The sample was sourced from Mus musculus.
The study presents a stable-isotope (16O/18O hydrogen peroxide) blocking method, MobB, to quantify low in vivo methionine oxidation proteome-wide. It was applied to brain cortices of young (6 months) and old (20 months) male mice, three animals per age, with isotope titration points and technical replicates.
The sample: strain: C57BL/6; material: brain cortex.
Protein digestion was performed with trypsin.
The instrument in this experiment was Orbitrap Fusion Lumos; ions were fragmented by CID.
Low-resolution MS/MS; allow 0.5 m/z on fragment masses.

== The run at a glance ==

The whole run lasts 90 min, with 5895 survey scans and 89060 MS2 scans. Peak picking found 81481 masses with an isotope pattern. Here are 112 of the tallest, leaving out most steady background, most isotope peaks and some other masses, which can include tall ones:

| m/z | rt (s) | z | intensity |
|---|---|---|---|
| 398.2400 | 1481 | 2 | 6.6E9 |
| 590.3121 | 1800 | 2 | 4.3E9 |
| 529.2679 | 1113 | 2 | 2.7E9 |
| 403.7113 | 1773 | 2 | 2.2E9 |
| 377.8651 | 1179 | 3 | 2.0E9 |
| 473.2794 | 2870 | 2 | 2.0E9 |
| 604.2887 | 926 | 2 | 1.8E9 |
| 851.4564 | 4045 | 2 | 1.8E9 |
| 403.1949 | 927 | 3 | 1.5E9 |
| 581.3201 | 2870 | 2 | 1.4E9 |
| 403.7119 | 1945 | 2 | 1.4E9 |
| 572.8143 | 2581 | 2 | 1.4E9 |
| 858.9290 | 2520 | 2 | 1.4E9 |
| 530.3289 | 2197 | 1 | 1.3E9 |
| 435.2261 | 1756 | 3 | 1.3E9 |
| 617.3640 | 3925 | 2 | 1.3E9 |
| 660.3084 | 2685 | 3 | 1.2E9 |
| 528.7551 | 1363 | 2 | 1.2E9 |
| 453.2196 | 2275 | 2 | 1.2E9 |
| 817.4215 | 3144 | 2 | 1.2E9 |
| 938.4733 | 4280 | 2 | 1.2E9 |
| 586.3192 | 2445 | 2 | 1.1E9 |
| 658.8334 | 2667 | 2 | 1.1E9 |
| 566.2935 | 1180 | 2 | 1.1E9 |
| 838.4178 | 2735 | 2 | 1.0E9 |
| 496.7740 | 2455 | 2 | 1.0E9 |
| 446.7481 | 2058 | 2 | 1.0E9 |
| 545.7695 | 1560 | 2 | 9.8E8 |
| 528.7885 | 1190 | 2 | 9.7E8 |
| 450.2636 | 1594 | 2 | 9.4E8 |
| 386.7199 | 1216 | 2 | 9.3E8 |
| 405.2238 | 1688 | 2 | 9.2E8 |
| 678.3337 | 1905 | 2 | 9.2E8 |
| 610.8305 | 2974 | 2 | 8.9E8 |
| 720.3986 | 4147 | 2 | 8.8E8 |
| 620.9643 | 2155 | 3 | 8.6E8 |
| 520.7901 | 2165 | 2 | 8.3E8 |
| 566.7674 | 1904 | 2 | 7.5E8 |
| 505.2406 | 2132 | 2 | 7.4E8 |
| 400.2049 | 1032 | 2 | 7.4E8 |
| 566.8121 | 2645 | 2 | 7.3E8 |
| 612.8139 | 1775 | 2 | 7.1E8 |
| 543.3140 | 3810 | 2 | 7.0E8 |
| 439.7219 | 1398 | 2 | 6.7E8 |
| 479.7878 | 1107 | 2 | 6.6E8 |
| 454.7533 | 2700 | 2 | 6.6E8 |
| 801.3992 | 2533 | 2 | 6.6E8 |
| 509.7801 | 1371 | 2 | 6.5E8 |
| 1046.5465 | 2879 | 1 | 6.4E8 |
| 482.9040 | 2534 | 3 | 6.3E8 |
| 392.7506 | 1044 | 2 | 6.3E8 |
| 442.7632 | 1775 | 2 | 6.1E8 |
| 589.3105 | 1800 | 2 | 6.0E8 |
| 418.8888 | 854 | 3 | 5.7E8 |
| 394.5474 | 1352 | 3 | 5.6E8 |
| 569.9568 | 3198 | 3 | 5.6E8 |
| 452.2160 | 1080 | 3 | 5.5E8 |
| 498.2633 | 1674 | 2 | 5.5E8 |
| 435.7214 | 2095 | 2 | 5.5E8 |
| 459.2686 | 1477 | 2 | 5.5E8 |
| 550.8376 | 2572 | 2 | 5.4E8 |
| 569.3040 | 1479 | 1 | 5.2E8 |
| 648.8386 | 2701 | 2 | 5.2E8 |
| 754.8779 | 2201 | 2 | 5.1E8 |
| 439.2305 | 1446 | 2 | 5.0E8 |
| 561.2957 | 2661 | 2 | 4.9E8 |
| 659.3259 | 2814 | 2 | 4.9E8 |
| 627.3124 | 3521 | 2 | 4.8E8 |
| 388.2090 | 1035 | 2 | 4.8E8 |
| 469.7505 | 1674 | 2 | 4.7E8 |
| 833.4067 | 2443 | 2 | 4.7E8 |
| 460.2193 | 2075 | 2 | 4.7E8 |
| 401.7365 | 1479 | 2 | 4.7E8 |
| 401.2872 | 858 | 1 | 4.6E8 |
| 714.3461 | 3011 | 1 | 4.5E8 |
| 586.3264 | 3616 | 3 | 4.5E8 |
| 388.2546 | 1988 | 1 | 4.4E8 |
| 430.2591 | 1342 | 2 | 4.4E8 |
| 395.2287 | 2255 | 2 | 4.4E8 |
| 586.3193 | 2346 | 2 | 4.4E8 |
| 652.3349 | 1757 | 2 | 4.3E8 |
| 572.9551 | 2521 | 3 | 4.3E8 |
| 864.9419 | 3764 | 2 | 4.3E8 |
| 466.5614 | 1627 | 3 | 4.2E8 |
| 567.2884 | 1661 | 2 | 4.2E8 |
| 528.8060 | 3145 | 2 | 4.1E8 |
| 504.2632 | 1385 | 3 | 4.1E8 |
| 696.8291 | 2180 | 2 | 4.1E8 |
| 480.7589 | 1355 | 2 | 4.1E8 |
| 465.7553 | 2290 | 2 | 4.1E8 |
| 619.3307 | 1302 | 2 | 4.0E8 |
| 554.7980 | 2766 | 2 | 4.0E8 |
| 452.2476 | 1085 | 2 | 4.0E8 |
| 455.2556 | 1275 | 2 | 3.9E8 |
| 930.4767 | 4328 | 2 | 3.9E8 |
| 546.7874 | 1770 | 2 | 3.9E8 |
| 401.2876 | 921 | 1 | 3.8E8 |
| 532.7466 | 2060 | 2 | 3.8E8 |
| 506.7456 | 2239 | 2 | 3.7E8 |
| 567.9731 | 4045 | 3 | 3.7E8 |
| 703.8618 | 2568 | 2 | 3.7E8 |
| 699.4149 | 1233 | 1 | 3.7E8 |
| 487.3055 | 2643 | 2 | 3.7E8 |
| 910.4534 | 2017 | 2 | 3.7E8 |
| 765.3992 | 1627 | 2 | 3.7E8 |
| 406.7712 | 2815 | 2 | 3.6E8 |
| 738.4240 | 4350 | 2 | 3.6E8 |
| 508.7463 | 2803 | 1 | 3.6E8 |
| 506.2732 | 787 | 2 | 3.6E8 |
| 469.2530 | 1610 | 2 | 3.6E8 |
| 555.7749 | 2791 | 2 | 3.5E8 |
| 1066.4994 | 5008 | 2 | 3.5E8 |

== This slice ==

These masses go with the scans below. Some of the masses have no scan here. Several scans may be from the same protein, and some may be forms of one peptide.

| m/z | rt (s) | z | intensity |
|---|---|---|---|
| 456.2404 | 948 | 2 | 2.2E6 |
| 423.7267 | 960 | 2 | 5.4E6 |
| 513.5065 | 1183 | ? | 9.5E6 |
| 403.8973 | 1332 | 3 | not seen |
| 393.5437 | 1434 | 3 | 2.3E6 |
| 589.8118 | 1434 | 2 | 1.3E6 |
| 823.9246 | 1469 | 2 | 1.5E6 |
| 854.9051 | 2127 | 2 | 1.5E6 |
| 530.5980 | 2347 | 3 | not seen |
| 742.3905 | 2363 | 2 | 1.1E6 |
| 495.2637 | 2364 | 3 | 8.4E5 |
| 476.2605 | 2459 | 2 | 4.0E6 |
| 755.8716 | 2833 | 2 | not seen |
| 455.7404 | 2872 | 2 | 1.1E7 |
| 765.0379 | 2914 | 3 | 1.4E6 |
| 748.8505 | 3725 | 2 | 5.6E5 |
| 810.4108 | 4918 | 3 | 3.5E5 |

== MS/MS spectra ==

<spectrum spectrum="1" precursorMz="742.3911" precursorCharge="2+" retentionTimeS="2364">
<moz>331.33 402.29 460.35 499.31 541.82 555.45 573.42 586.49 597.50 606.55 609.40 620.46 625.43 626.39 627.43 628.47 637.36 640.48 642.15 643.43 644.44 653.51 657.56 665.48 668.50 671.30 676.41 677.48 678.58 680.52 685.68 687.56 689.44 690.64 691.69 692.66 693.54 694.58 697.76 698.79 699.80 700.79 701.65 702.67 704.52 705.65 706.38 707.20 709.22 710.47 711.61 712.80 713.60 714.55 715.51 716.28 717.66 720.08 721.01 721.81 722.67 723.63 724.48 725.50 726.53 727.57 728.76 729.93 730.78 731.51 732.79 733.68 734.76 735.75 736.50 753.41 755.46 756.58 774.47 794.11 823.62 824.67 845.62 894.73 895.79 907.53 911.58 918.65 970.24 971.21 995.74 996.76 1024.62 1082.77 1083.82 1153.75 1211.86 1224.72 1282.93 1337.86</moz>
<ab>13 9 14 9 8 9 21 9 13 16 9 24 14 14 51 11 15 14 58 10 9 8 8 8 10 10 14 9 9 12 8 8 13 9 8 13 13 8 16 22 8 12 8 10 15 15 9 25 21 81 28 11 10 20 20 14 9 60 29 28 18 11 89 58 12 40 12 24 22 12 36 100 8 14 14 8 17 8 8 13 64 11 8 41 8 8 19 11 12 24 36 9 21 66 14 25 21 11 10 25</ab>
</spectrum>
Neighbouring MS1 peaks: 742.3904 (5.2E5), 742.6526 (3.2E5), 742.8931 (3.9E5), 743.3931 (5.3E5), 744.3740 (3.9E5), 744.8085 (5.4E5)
What each peak is:
y3	331.33
y4	460.35
y6	710.47
y7	823.62
y8	894.73
y9	995.74
y10	1082.77
y10 2+	541.82
y11	1211.86
y11 2+	606.55
y12	1282.93
y12 2+	642.15
b4	402.29
b8	774.47
b9	911.58
b10	1024.62
b11	1153.75
b12	1224.72
b13	1337.86
y5-H2O	555.45
b7-H2O	643.43
y5 or b6-NH3	573.42
precursor-H2O 2+	733.68
y6 13C	711.61
y7 13C	824.67
y8 13C	895.79
y9 13C	996.76
y10 13C	1083.82
Best candidate: SNAESTAIHLEALK, 0.99

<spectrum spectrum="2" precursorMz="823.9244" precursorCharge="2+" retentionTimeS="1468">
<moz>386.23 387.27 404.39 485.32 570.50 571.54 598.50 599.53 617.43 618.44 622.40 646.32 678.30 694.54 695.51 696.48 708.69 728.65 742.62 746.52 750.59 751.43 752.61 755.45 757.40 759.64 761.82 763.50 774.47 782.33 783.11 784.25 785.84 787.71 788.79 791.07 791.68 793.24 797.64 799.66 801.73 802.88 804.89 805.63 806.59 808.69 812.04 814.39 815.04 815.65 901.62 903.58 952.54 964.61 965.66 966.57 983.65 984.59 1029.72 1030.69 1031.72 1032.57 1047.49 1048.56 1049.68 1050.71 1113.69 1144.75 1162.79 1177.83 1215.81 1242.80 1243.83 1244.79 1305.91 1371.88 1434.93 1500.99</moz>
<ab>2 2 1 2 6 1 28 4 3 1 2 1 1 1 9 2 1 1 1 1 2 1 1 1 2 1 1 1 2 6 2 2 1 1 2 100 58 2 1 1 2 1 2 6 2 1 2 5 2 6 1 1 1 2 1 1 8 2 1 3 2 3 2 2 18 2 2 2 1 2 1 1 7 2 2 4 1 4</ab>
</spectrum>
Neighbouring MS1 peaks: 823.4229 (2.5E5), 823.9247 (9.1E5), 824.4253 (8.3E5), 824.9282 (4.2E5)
What each peak is:
y5	617.43
b6	598.50
b7	695.51
y3-NH3	387.27
y9-NH3	1030.69
y13-H2O	1371.88
a6	570.50
y5 13C	618.44
b7 13C	696.48
Best candidate: RVASALPGM(+15.99)ENVQEK as its M+2 isotope, 0.65

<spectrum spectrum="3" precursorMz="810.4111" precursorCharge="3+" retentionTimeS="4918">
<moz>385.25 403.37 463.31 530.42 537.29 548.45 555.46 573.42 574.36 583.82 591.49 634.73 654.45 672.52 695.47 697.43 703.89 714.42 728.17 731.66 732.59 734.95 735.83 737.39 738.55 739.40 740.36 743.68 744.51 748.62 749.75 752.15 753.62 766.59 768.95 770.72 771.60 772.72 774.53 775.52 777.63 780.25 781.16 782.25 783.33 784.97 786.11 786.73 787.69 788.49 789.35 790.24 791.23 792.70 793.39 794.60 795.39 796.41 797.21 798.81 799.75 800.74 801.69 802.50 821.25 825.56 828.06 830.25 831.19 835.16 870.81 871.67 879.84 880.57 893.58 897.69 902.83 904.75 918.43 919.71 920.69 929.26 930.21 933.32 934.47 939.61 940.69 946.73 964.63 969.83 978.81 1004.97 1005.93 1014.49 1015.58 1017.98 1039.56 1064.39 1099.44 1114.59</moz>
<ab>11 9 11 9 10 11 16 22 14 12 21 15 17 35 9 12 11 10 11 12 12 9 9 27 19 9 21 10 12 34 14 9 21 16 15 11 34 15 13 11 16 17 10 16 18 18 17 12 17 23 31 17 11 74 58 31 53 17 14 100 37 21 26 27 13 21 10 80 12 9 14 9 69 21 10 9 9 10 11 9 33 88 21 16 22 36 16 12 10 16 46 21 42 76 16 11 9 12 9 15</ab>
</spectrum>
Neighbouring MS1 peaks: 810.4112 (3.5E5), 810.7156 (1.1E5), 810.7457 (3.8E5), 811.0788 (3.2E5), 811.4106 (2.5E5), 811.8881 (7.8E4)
What each peak is:
y4	463.31
y5	591.49
y6	738.55
y7	825.56
y8	939.61
y11 2+	634.73
y13 2+	748.62
y14 2+	830.25
y15 2+	879.84
y16 2+	929.26
y17 2+	978.81
y18 2+	1014.49
b4	403.37
b7	672.52
b8	771.60
b4-H2O	385.25
b7-H2O	654.45
y6 13C	739.40
b8 13C	772.72
y8 13C	940.69
Best candidate: DSTVAVVVYDITNLNSFQQTSK, 0.99

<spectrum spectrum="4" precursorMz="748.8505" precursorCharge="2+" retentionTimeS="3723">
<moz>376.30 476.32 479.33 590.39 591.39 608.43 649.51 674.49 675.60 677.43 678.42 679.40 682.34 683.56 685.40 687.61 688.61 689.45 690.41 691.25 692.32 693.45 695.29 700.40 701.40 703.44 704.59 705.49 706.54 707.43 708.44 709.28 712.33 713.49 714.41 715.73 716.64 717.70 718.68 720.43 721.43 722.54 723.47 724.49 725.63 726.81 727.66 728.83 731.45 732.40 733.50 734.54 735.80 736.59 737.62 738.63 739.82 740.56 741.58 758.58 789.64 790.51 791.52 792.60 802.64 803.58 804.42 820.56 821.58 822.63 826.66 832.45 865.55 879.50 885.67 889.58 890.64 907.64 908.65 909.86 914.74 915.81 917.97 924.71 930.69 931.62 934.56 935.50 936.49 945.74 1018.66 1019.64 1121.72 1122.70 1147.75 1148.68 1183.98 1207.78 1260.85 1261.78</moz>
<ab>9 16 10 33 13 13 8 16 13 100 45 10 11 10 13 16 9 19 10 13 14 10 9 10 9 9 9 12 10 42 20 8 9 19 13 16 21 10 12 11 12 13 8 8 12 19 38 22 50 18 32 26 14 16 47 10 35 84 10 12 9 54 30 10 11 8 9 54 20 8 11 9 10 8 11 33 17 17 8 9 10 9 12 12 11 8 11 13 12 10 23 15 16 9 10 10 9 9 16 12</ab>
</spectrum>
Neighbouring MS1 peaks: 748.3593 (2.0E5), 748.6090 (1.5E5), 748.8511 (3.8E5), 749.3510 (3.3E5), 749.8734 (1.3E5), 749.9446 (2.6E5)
What each peak is:
y3	476.32
y4	590.39
y5	677.43
y6	790.51
y7	889.58
y8	1018.66
y9	1147.75
y10	1260.85
b6	705.49
precursor-NH3 2+	739.82
y4 13C	591.39
y5 13C	678.42
y6 13C	791.52
y7 13C	890.64
y10 13C	1261.78
Best candidate: SM(+15.99)LEEVISNWDR as its M+2 isotope, 0.99

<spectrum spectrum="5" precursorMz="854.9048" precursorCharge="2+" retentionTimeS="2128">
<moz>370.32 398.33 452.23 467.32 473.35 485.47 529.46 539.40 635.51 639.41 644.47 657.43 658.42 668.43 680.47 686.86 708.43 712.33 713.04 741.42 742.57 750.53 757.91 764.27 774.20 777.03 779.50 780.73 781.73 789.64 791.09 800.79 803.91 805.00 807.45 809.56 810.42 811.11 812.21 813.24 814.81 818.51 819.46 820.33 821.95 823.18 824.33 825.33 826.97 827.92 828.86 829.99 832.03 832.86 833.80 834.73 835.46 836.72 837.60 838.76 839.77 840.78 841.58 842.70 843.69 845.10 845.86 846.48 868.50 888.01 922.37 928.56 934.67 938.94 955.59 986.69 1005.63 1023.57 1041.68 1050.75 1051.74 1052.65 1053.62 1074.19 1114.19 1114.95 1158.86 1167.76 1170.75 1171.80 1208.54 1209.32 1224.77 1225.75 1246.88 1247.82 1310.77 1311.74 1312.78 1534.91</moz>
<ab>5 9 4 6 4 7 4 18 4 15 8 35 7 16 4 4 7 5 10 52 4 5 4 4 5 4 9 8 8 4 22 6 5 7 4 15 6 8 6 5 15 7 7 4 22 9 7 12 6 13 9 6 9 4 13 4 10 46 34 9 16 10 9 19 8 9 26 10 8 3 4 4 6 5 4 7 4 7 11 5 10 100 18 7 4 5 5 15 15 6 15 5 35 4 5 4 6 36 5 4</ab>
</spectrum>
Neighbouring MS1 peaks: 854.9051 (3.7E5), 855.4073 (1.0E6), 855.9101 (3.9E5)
What each peak is:
y6	779.50
y9	1050.75
b5	398.33
b6	485.47
b8	657.43
b11	928.56
b12	1041.68
b13	1170.75
b6-H2O	467.32
b8-H2O	639.41
b12-H2O	1023.57
a5	370.32
precursor-H2O 2+	845.10
precursor-NH3 2+	845.86
b8 13C	658.42
b13 13C	1171.80
Best candidate: GAVGLSGDPSSLESQM(+15.99)R as its M+2 isotope, 0.50

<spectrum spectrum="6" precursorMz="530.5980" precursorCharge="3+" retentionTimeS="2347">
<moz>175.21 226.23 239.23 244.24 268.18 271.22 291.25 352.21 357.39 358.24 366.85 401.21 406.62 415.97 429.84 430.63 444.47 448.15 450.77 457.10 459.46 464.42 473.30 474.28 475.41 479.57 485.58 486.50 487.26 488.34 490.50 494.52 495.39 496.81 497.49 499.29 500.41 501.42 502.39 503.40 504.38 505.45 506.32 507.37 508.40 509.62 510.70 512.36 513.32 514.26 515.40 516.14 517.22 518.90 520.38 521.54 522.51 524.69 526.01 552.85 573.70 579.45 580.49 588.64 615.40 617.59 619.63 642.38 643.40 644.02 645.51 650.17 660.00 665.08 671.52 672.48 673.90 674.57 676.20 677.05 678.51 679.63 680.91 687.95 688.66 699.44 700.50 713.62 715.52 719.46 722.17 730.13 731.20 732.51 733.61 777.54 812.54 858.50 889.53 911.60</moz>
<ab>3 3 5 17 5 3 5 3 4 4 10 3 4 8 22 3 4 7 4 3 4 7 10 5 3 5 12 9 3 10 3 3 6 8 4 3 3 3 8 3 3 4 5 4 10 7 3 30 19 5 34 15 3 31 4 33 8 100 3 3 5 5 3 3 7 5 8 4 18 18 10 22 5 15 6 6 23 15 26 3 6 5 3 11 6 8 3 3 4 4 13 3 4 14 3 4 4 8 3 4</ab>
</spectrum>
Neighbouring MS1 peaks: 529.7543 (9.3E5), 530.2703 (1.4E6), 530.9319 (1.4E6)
What each peak is:
y3	357.39
y4	444.47
y6	645.51
y7	732.51
y7 2+	366.85
y9 2+	488.34
b5	615.40
b6	672.48
b7	858.50
b7 2+	429.84
b8 2+	473.30
b9-H2O 2+	521.54
y2 or b2	244.24
b12-H2O 2+ or y12-H2O 2+	665.08
y12 2+ or b12 2+	673.90
precursor-H2O 3+	524.69
y7 13C	733.61
Best candidate: KDEIEGWSNSSLPK, 0.99

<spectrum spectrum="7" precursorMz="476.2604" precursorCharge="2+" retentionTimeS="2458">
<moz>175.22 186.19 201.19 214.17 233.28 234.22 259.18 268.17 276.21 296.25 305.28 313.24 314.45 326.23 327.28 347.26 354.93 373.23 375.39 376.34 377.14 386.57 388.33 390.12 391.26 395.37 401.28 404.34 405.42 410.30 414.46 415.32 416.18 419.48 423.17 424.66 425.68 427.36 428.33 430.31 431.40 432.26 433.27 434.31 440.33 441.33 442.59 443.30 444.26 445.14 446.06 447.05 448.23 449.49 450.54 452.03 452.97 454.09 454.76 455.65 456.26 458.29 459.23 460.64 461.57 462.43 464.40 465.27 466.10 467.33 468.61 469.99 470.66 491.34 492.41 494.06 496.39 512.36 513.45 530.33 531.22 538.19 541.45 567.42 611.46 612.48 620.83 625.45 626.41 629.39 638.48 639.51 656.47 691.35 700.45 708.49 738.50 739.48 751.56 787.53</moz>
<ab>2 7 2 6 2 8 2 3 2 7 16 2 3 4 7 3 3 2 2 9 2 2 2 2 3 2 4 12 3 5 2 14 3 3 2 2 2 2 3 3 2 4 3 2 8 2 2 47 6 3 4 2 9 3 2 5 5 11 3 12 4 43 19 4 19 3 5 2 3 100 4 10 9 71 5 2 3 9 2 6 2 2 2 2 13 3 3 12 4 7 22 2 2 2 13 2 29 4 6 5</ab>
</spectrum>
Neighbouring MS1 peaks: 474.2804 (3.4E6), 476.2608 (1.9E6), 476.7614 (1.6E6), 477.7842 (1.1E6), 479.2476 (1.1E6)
What each peak is:
y2	234.22
y3	305.28
y4	404.34
y5	491.34
y6	638.48
y7	751.56
y7 2+	376.34
b2	201.19
b3-H2O	296.25
b4-H2O	443.30
b5-H2O	530.33
b6-H2O	629.39
b7-H2O	700.45
b8-H2O	787.53
precursor-H2O 2+	467.33
y4 13C	405.42
b4-H2O 13C	444.26
y5 13C	492.41
b5-H2O 13C	531.22
y6 13C	639.51
Best candidate: EALFSVASK, 0.99

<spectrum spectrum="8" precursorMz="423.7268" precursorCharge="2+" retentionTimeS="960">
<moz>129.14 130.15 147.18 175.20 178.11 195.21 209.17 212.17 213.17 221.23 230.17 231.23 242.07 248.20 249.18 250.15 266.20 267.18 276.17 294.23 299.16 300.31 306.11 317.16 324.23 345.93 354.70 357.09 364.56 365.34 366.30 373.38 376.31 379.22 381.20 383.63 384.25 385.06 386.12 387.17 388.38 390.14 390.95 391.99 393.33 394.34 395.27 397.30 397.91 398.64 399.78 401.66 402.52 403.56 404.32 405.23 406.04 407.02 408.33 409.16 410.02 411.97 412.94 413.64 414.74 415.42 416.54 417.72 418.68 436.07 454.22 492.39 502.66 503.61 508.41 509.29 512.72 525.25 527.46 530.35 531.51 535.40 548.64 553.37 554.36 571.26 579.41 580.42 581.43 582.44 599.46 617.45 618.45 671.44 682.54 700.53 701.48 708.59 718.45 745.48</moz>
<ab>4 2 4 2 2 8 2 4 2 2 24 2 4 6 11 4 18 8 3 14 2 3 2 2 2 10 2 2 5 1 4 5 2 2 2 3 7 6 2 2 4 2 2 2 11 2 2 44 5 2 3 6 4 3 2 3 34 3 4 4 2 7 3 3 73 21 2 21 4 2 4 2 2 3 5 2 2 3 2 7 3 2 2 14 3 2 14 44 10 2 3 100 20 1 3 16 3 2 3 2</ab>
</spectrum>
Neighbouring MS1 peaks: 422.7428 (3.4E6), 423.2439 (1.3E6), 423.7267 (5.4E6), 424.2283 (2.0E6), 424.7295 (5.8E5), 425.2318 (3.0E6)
What each peak is:
y1	147.18
y2	294.23
y3	393.33
y4	530.35
y5	617.45
b2	230.17
b4	454.22
b5	553.37
b6	700.53
y1-H2O	129.14
y5-H2O	599.46
b2-H2O	212.17
b5-H2O	535.40
precursor-H2O 2+	414.74
y3 13C	394.34
b5 13C	554.36
y5 13C	618.45
b6 13C	701.48
Best candidate: TQSHVFK, 0.99

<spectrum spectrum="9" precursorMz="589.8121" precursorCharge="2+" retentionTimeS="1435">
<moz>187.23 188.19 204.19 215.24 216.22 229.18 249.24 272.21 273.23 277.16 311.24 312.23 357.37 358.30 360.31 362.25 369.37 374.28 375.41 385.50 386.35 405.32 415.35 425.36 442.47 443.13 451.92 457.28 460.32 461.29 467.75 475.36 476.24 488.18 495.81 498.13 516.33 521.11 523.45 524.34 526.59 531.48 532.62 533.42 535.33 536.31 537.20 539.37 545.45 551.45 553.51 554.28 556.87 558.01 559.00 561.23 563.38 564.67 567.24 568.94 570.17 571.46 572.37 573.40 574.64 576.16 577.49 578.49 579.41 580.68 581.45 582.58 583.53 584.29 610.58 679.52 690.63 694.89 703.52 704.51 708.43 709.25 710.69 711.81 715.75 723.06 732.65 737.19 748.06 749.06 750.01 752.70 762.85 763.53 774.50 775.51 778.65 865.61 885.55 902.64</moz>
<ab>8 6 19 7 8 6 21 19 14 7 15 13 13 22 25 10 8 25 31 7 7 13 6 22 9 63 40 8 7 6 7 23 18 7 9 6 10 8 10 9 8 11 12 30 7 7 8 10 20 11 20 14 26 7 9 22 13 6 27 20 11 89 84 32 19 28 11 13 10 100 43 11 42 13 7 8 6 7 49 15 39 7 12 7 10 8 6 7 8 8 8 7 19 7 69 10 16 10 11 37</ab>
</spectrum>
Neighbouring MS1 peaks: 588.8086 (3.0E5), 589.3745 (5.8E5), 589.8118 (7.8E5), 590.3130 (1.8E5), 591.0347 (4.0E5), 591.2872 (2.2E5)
What each peak is:
y3	360.31
y4	475.36
y6	703.52
y7	774.50
y8	902.64
y8 2+	451.92
y9 2+	533.42
b2	277.16
b3	405.32
y4-H2O	457.28
y8-NH3	885.55
a2	249.24
precursor-H2O 2+	580.68
y7 13C	775.51
Best candidate: LYQALDDGKR, 0.98

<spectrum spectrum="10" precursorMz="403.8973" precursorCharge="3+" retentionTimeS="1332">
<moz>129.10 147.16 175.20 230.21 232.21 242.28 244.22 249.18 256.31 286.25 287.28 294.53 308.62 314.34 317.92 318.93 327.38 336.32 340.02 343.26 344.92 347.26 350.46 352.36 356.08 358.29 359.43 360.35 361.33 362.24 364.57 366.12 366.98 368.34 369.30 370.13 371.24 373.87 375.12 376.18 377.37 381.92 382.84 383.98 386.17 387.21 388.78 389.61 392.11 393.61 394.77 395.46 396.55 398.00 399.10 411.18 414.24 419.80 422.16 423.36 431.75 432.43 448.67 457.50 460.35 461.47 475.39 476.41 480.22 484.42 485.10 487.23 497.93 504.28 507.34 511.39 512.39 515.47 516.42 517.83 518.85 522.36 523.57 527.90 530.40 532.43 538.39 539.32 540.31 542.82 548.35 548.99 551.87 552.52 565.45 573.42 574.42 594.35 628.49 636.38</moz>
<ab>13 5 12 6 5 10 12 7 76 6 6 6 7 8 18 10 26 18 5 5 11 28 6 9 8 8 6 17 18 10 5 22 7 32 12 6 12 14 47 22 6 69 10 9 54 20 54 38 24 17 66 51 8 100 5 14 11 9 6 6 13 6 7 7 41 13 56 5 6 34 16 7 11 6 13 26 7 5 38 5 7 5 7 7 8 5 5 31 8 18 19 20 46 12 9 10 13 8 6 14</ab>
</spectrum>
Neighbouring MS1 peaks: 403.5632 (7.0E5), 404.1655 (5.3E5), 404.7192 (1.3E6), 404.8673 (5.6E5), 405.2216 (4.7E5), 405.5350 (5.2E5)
What each peak is:
y1	175.20
y3	347.26
y5	573.42
y7 2+	419.80
y8 2+	484.42
y9 2+	548.35
b2	242.28
b3	371.24
b5	636.38
b6 2+	375.12
b7 2+	431.75
a3	343.26
y4 or b8 2+	460.35
Best candidate: LKEQHLLGDR as its M+1 isotope, 0.99

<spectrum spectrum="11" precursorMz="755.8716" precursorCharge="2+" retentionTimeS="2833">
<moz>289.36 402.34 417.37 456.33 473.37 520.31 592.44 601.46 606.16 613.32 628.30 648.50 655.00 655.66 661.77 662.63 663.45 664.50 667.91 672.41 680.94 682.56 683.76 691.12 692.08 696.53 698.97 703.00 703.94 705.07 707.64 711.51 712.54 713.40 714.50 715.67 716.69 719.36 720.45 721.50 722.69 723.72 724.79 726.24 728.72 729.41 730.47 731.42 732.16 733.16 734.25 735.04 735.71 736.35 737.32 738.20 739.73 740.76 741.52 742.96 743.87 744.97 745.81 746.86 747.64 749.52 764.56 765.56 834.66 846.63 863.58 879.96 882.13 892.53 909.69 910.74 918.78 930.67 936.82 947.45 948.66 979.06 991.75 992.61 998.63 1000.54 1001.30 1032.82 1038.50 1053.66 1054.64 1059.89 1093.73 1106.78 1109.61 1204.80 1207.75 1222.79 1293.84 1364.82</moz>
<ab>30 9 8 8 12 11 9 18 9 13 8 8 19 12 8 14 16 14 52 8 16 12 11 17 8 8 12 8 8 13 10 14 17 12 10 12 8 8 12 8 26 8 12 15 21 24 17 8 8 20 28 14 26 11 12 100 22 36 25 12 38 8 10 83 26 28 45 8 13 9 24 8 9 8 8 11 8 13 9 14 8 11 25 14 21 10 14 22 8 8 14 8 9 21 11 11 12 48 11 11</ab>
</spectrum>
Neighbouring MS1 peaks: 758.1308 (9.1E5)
What each peak is:
y3	289.36
y4	402.34
y5	473.37
y6	601.46
y7	764.56
y8	863.58
y9	991.75
y10	1106.78
y11	1207.75
y12 2+	655.00
b5	520.31
b6	648.50
b9	1038.50
b10	1109.61
b11	1222.79
b12	1293.84
b13	1364.82
b7-H2O	729.41
b8-H2O	892.53
b11-H2O	1204.80
a7	719.36
precursor-H2O 2+	746.86
y7 13C	765.56
y9 13C	992.61
Best candidate: N(+0.98)STTDQVYQAIAAK, 0.98

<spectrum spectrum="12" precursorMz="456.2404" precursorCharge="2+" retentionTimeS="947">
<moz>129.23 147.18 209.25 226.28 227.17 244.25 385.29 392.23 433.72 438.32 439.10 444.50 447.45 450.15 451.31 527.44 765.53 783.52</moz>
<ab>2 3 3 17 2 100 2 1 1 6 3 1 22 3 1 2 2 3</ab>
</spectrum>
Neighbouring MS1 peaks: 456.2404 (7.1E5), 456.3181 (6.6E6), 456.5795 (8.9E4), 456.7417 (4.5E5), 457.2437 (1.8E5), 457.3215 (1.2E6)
What each peak is:
y1	147.18
y3	385.29
y6	783.52
b2	226.28
b4	527.44
y1-H2O	129.23
b2-NH3	209.25
precursor-H2O 2+	447.45
Best candidate: KPWDHTK, 0.95

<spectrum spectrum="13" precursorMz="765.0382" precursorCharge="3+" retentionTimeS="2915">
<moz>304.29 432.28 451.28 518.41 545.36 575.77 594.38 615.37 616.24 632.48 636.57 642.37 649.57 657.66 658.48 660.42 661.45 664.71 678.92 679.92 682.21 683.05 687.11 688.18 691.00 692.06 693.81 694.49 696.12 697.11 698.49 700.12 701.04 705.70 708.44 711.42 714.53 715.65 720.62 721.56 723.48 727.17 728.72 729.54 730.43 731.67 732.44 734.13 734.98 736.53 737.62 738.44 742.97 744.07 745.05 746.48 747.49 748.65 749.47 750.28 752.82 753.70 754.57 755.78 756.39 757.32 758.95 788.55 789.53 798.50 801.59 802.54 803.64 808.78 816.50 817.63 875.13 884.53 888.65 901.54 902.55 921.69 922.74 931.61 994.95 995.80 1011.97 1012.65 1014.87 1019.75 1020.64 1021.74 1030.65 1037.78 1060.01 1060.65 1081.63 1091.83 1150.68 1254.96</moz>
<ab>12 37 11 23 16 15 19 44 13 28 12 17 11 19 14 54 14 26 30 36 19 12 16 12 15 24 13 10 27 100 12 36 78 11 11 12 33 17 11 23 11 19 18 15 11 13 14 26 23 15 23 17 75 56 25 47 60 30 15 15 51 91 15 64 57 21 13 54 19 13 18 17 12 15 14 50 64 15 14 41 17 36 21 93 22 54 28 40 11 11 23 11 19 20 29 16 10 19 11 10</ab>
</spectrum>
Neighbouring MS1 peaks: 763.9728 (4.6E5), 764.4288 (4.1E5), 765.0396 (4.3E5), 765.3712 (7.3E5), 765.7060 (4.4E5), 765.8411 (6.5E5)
What each peak is:
y2	304.29
y3	432.28
y4	545.36
y5	660.42
y6	788.55
y7	901.54
y8	1030.65
y10 2+	636.57
y12 2+	736.53
b9	1020.64
b12 2+	696.12
b13 2+	752.82
b14 2+	816.50
y5-H2O	642.37
y7-NH3	884.53
y11 2+ or b12-H2O 2+	687.11
y5 13C	661.45
y6 13C	789.53
y7 13C	902.55
b9 13C	1021.74
Best candidate: AAM(+15.99)TEHYVTQLELQDLQER as its M+2 isotope, 0.99

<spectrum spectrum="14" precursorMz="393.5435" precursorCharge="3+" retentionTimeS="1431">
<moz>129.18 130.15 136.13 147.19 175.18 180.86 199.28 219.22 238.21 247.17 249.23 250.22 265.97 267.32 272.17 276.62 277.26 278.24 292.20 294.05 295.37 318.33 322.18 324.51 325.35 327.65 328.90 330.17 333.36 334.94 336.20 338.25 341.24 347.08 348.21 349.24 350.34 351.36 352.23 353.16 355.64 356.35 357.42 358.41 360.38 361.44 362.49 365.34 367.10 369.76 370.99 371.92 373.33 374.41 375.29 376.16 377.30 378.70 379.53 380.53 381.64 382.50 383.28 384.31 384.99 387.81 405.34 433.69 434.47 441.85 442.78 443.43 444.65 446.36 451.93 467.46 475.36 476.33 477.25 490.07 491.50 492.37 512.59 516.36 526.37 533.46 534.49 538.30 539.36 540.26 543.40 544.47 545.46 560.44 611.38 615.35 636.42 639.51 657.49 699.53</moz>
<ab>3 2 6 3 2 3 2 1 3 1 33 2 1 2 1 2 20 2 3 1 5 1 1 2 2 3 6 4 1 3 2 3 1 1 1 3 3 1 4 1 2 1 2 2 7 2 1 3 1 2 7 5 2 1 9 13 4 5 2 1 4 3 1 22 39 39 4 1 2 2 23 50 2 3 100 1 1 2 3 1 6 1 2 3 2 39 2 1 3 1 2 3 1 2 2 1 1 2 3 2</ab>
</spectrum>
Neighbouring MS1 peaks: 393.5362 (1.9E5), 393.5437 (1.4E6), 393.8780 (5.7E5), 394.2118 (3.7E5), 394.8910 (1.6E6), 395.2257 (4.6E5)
The same neutral mass as scan 9, in a different charge state and at about the same time. Shared peaks include that scan's b2, b3, y3, y8 2+ and y9 2+.
What each peak is:
y1	175.18
y3	360.38
y8 2+	451.93
y9 2+	533.46
b2	277.26
b3	405.34
b4	476.33
y8-H2O 2+	442.78
a2	249.23
Imm-Y	136.13
y3 13C	361.44
Best candidate: LYQALDDGKR, 0.99

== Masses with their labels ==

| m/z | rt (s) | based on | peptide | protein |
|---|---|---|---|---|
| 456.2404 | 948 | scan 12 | KPWDHTK | Syne1 |
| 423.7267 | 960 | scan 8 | TQSHVFK | Calcoco1 |
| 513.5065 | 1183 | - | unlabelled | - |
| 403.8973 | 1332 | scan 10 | LKEQHLLGDR as its M+1 isotope | Syne1 |
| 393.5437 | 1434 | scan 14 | LYQALDDGKR | Syne1 |
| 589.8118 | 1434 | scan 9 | LYQALDDGKR | Syne1 |
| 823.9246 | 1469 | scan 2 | RVASALPGM(+15.99)ENVQEK as its M+2 isotope (uncertain) | Rab6b, if the peptide is right |
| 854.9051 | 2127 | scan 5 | GAVGLSGDPSSLESQM(+15.99)R as its M+2 isotope (only a guess) | Syne1, if the peptide is right |
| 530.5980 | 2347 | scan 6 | KDEIEGWSNSSLPK | Syne1 |
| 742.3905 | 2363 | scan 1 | SNAESTAIHLEALK | Syne1 |
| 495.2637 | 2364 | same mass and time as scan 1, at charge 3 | SNAESTAIHLEALK | Syne1 |
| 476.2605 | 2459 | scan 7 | EALFSVASK | Syne1 |
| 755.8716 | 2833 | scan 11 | N(+0.98)STTDQVYQAIAAK | Snx27 |
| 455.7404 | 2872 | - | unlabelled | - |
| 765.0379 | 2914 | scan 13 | AAM(+15.99)TEHYVTQLELQDLQER as its M+2 isotope | Syne1 |
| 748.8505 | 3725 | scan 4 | SM(+15.99)LEEVISNWDR as its M+2 isotope | Syne1 |
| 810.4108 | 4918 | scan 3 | DSTVAVVVYDITNLNSFQQTSK | Rab6b |

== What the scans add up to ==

- Scans 1, 4, 6, 7, 9, 10, 12, 13 and 14: 8 peptides of Nesprin-1 (Syne1, Q6ZWR6). These scans cover residues 606-617, 890-896, 1719-1727, 2204-2217, 3452-3470, 4264-4277, 6749-6758 and 7048-7057 of its 8799 residues. Scan 5 may belong here too.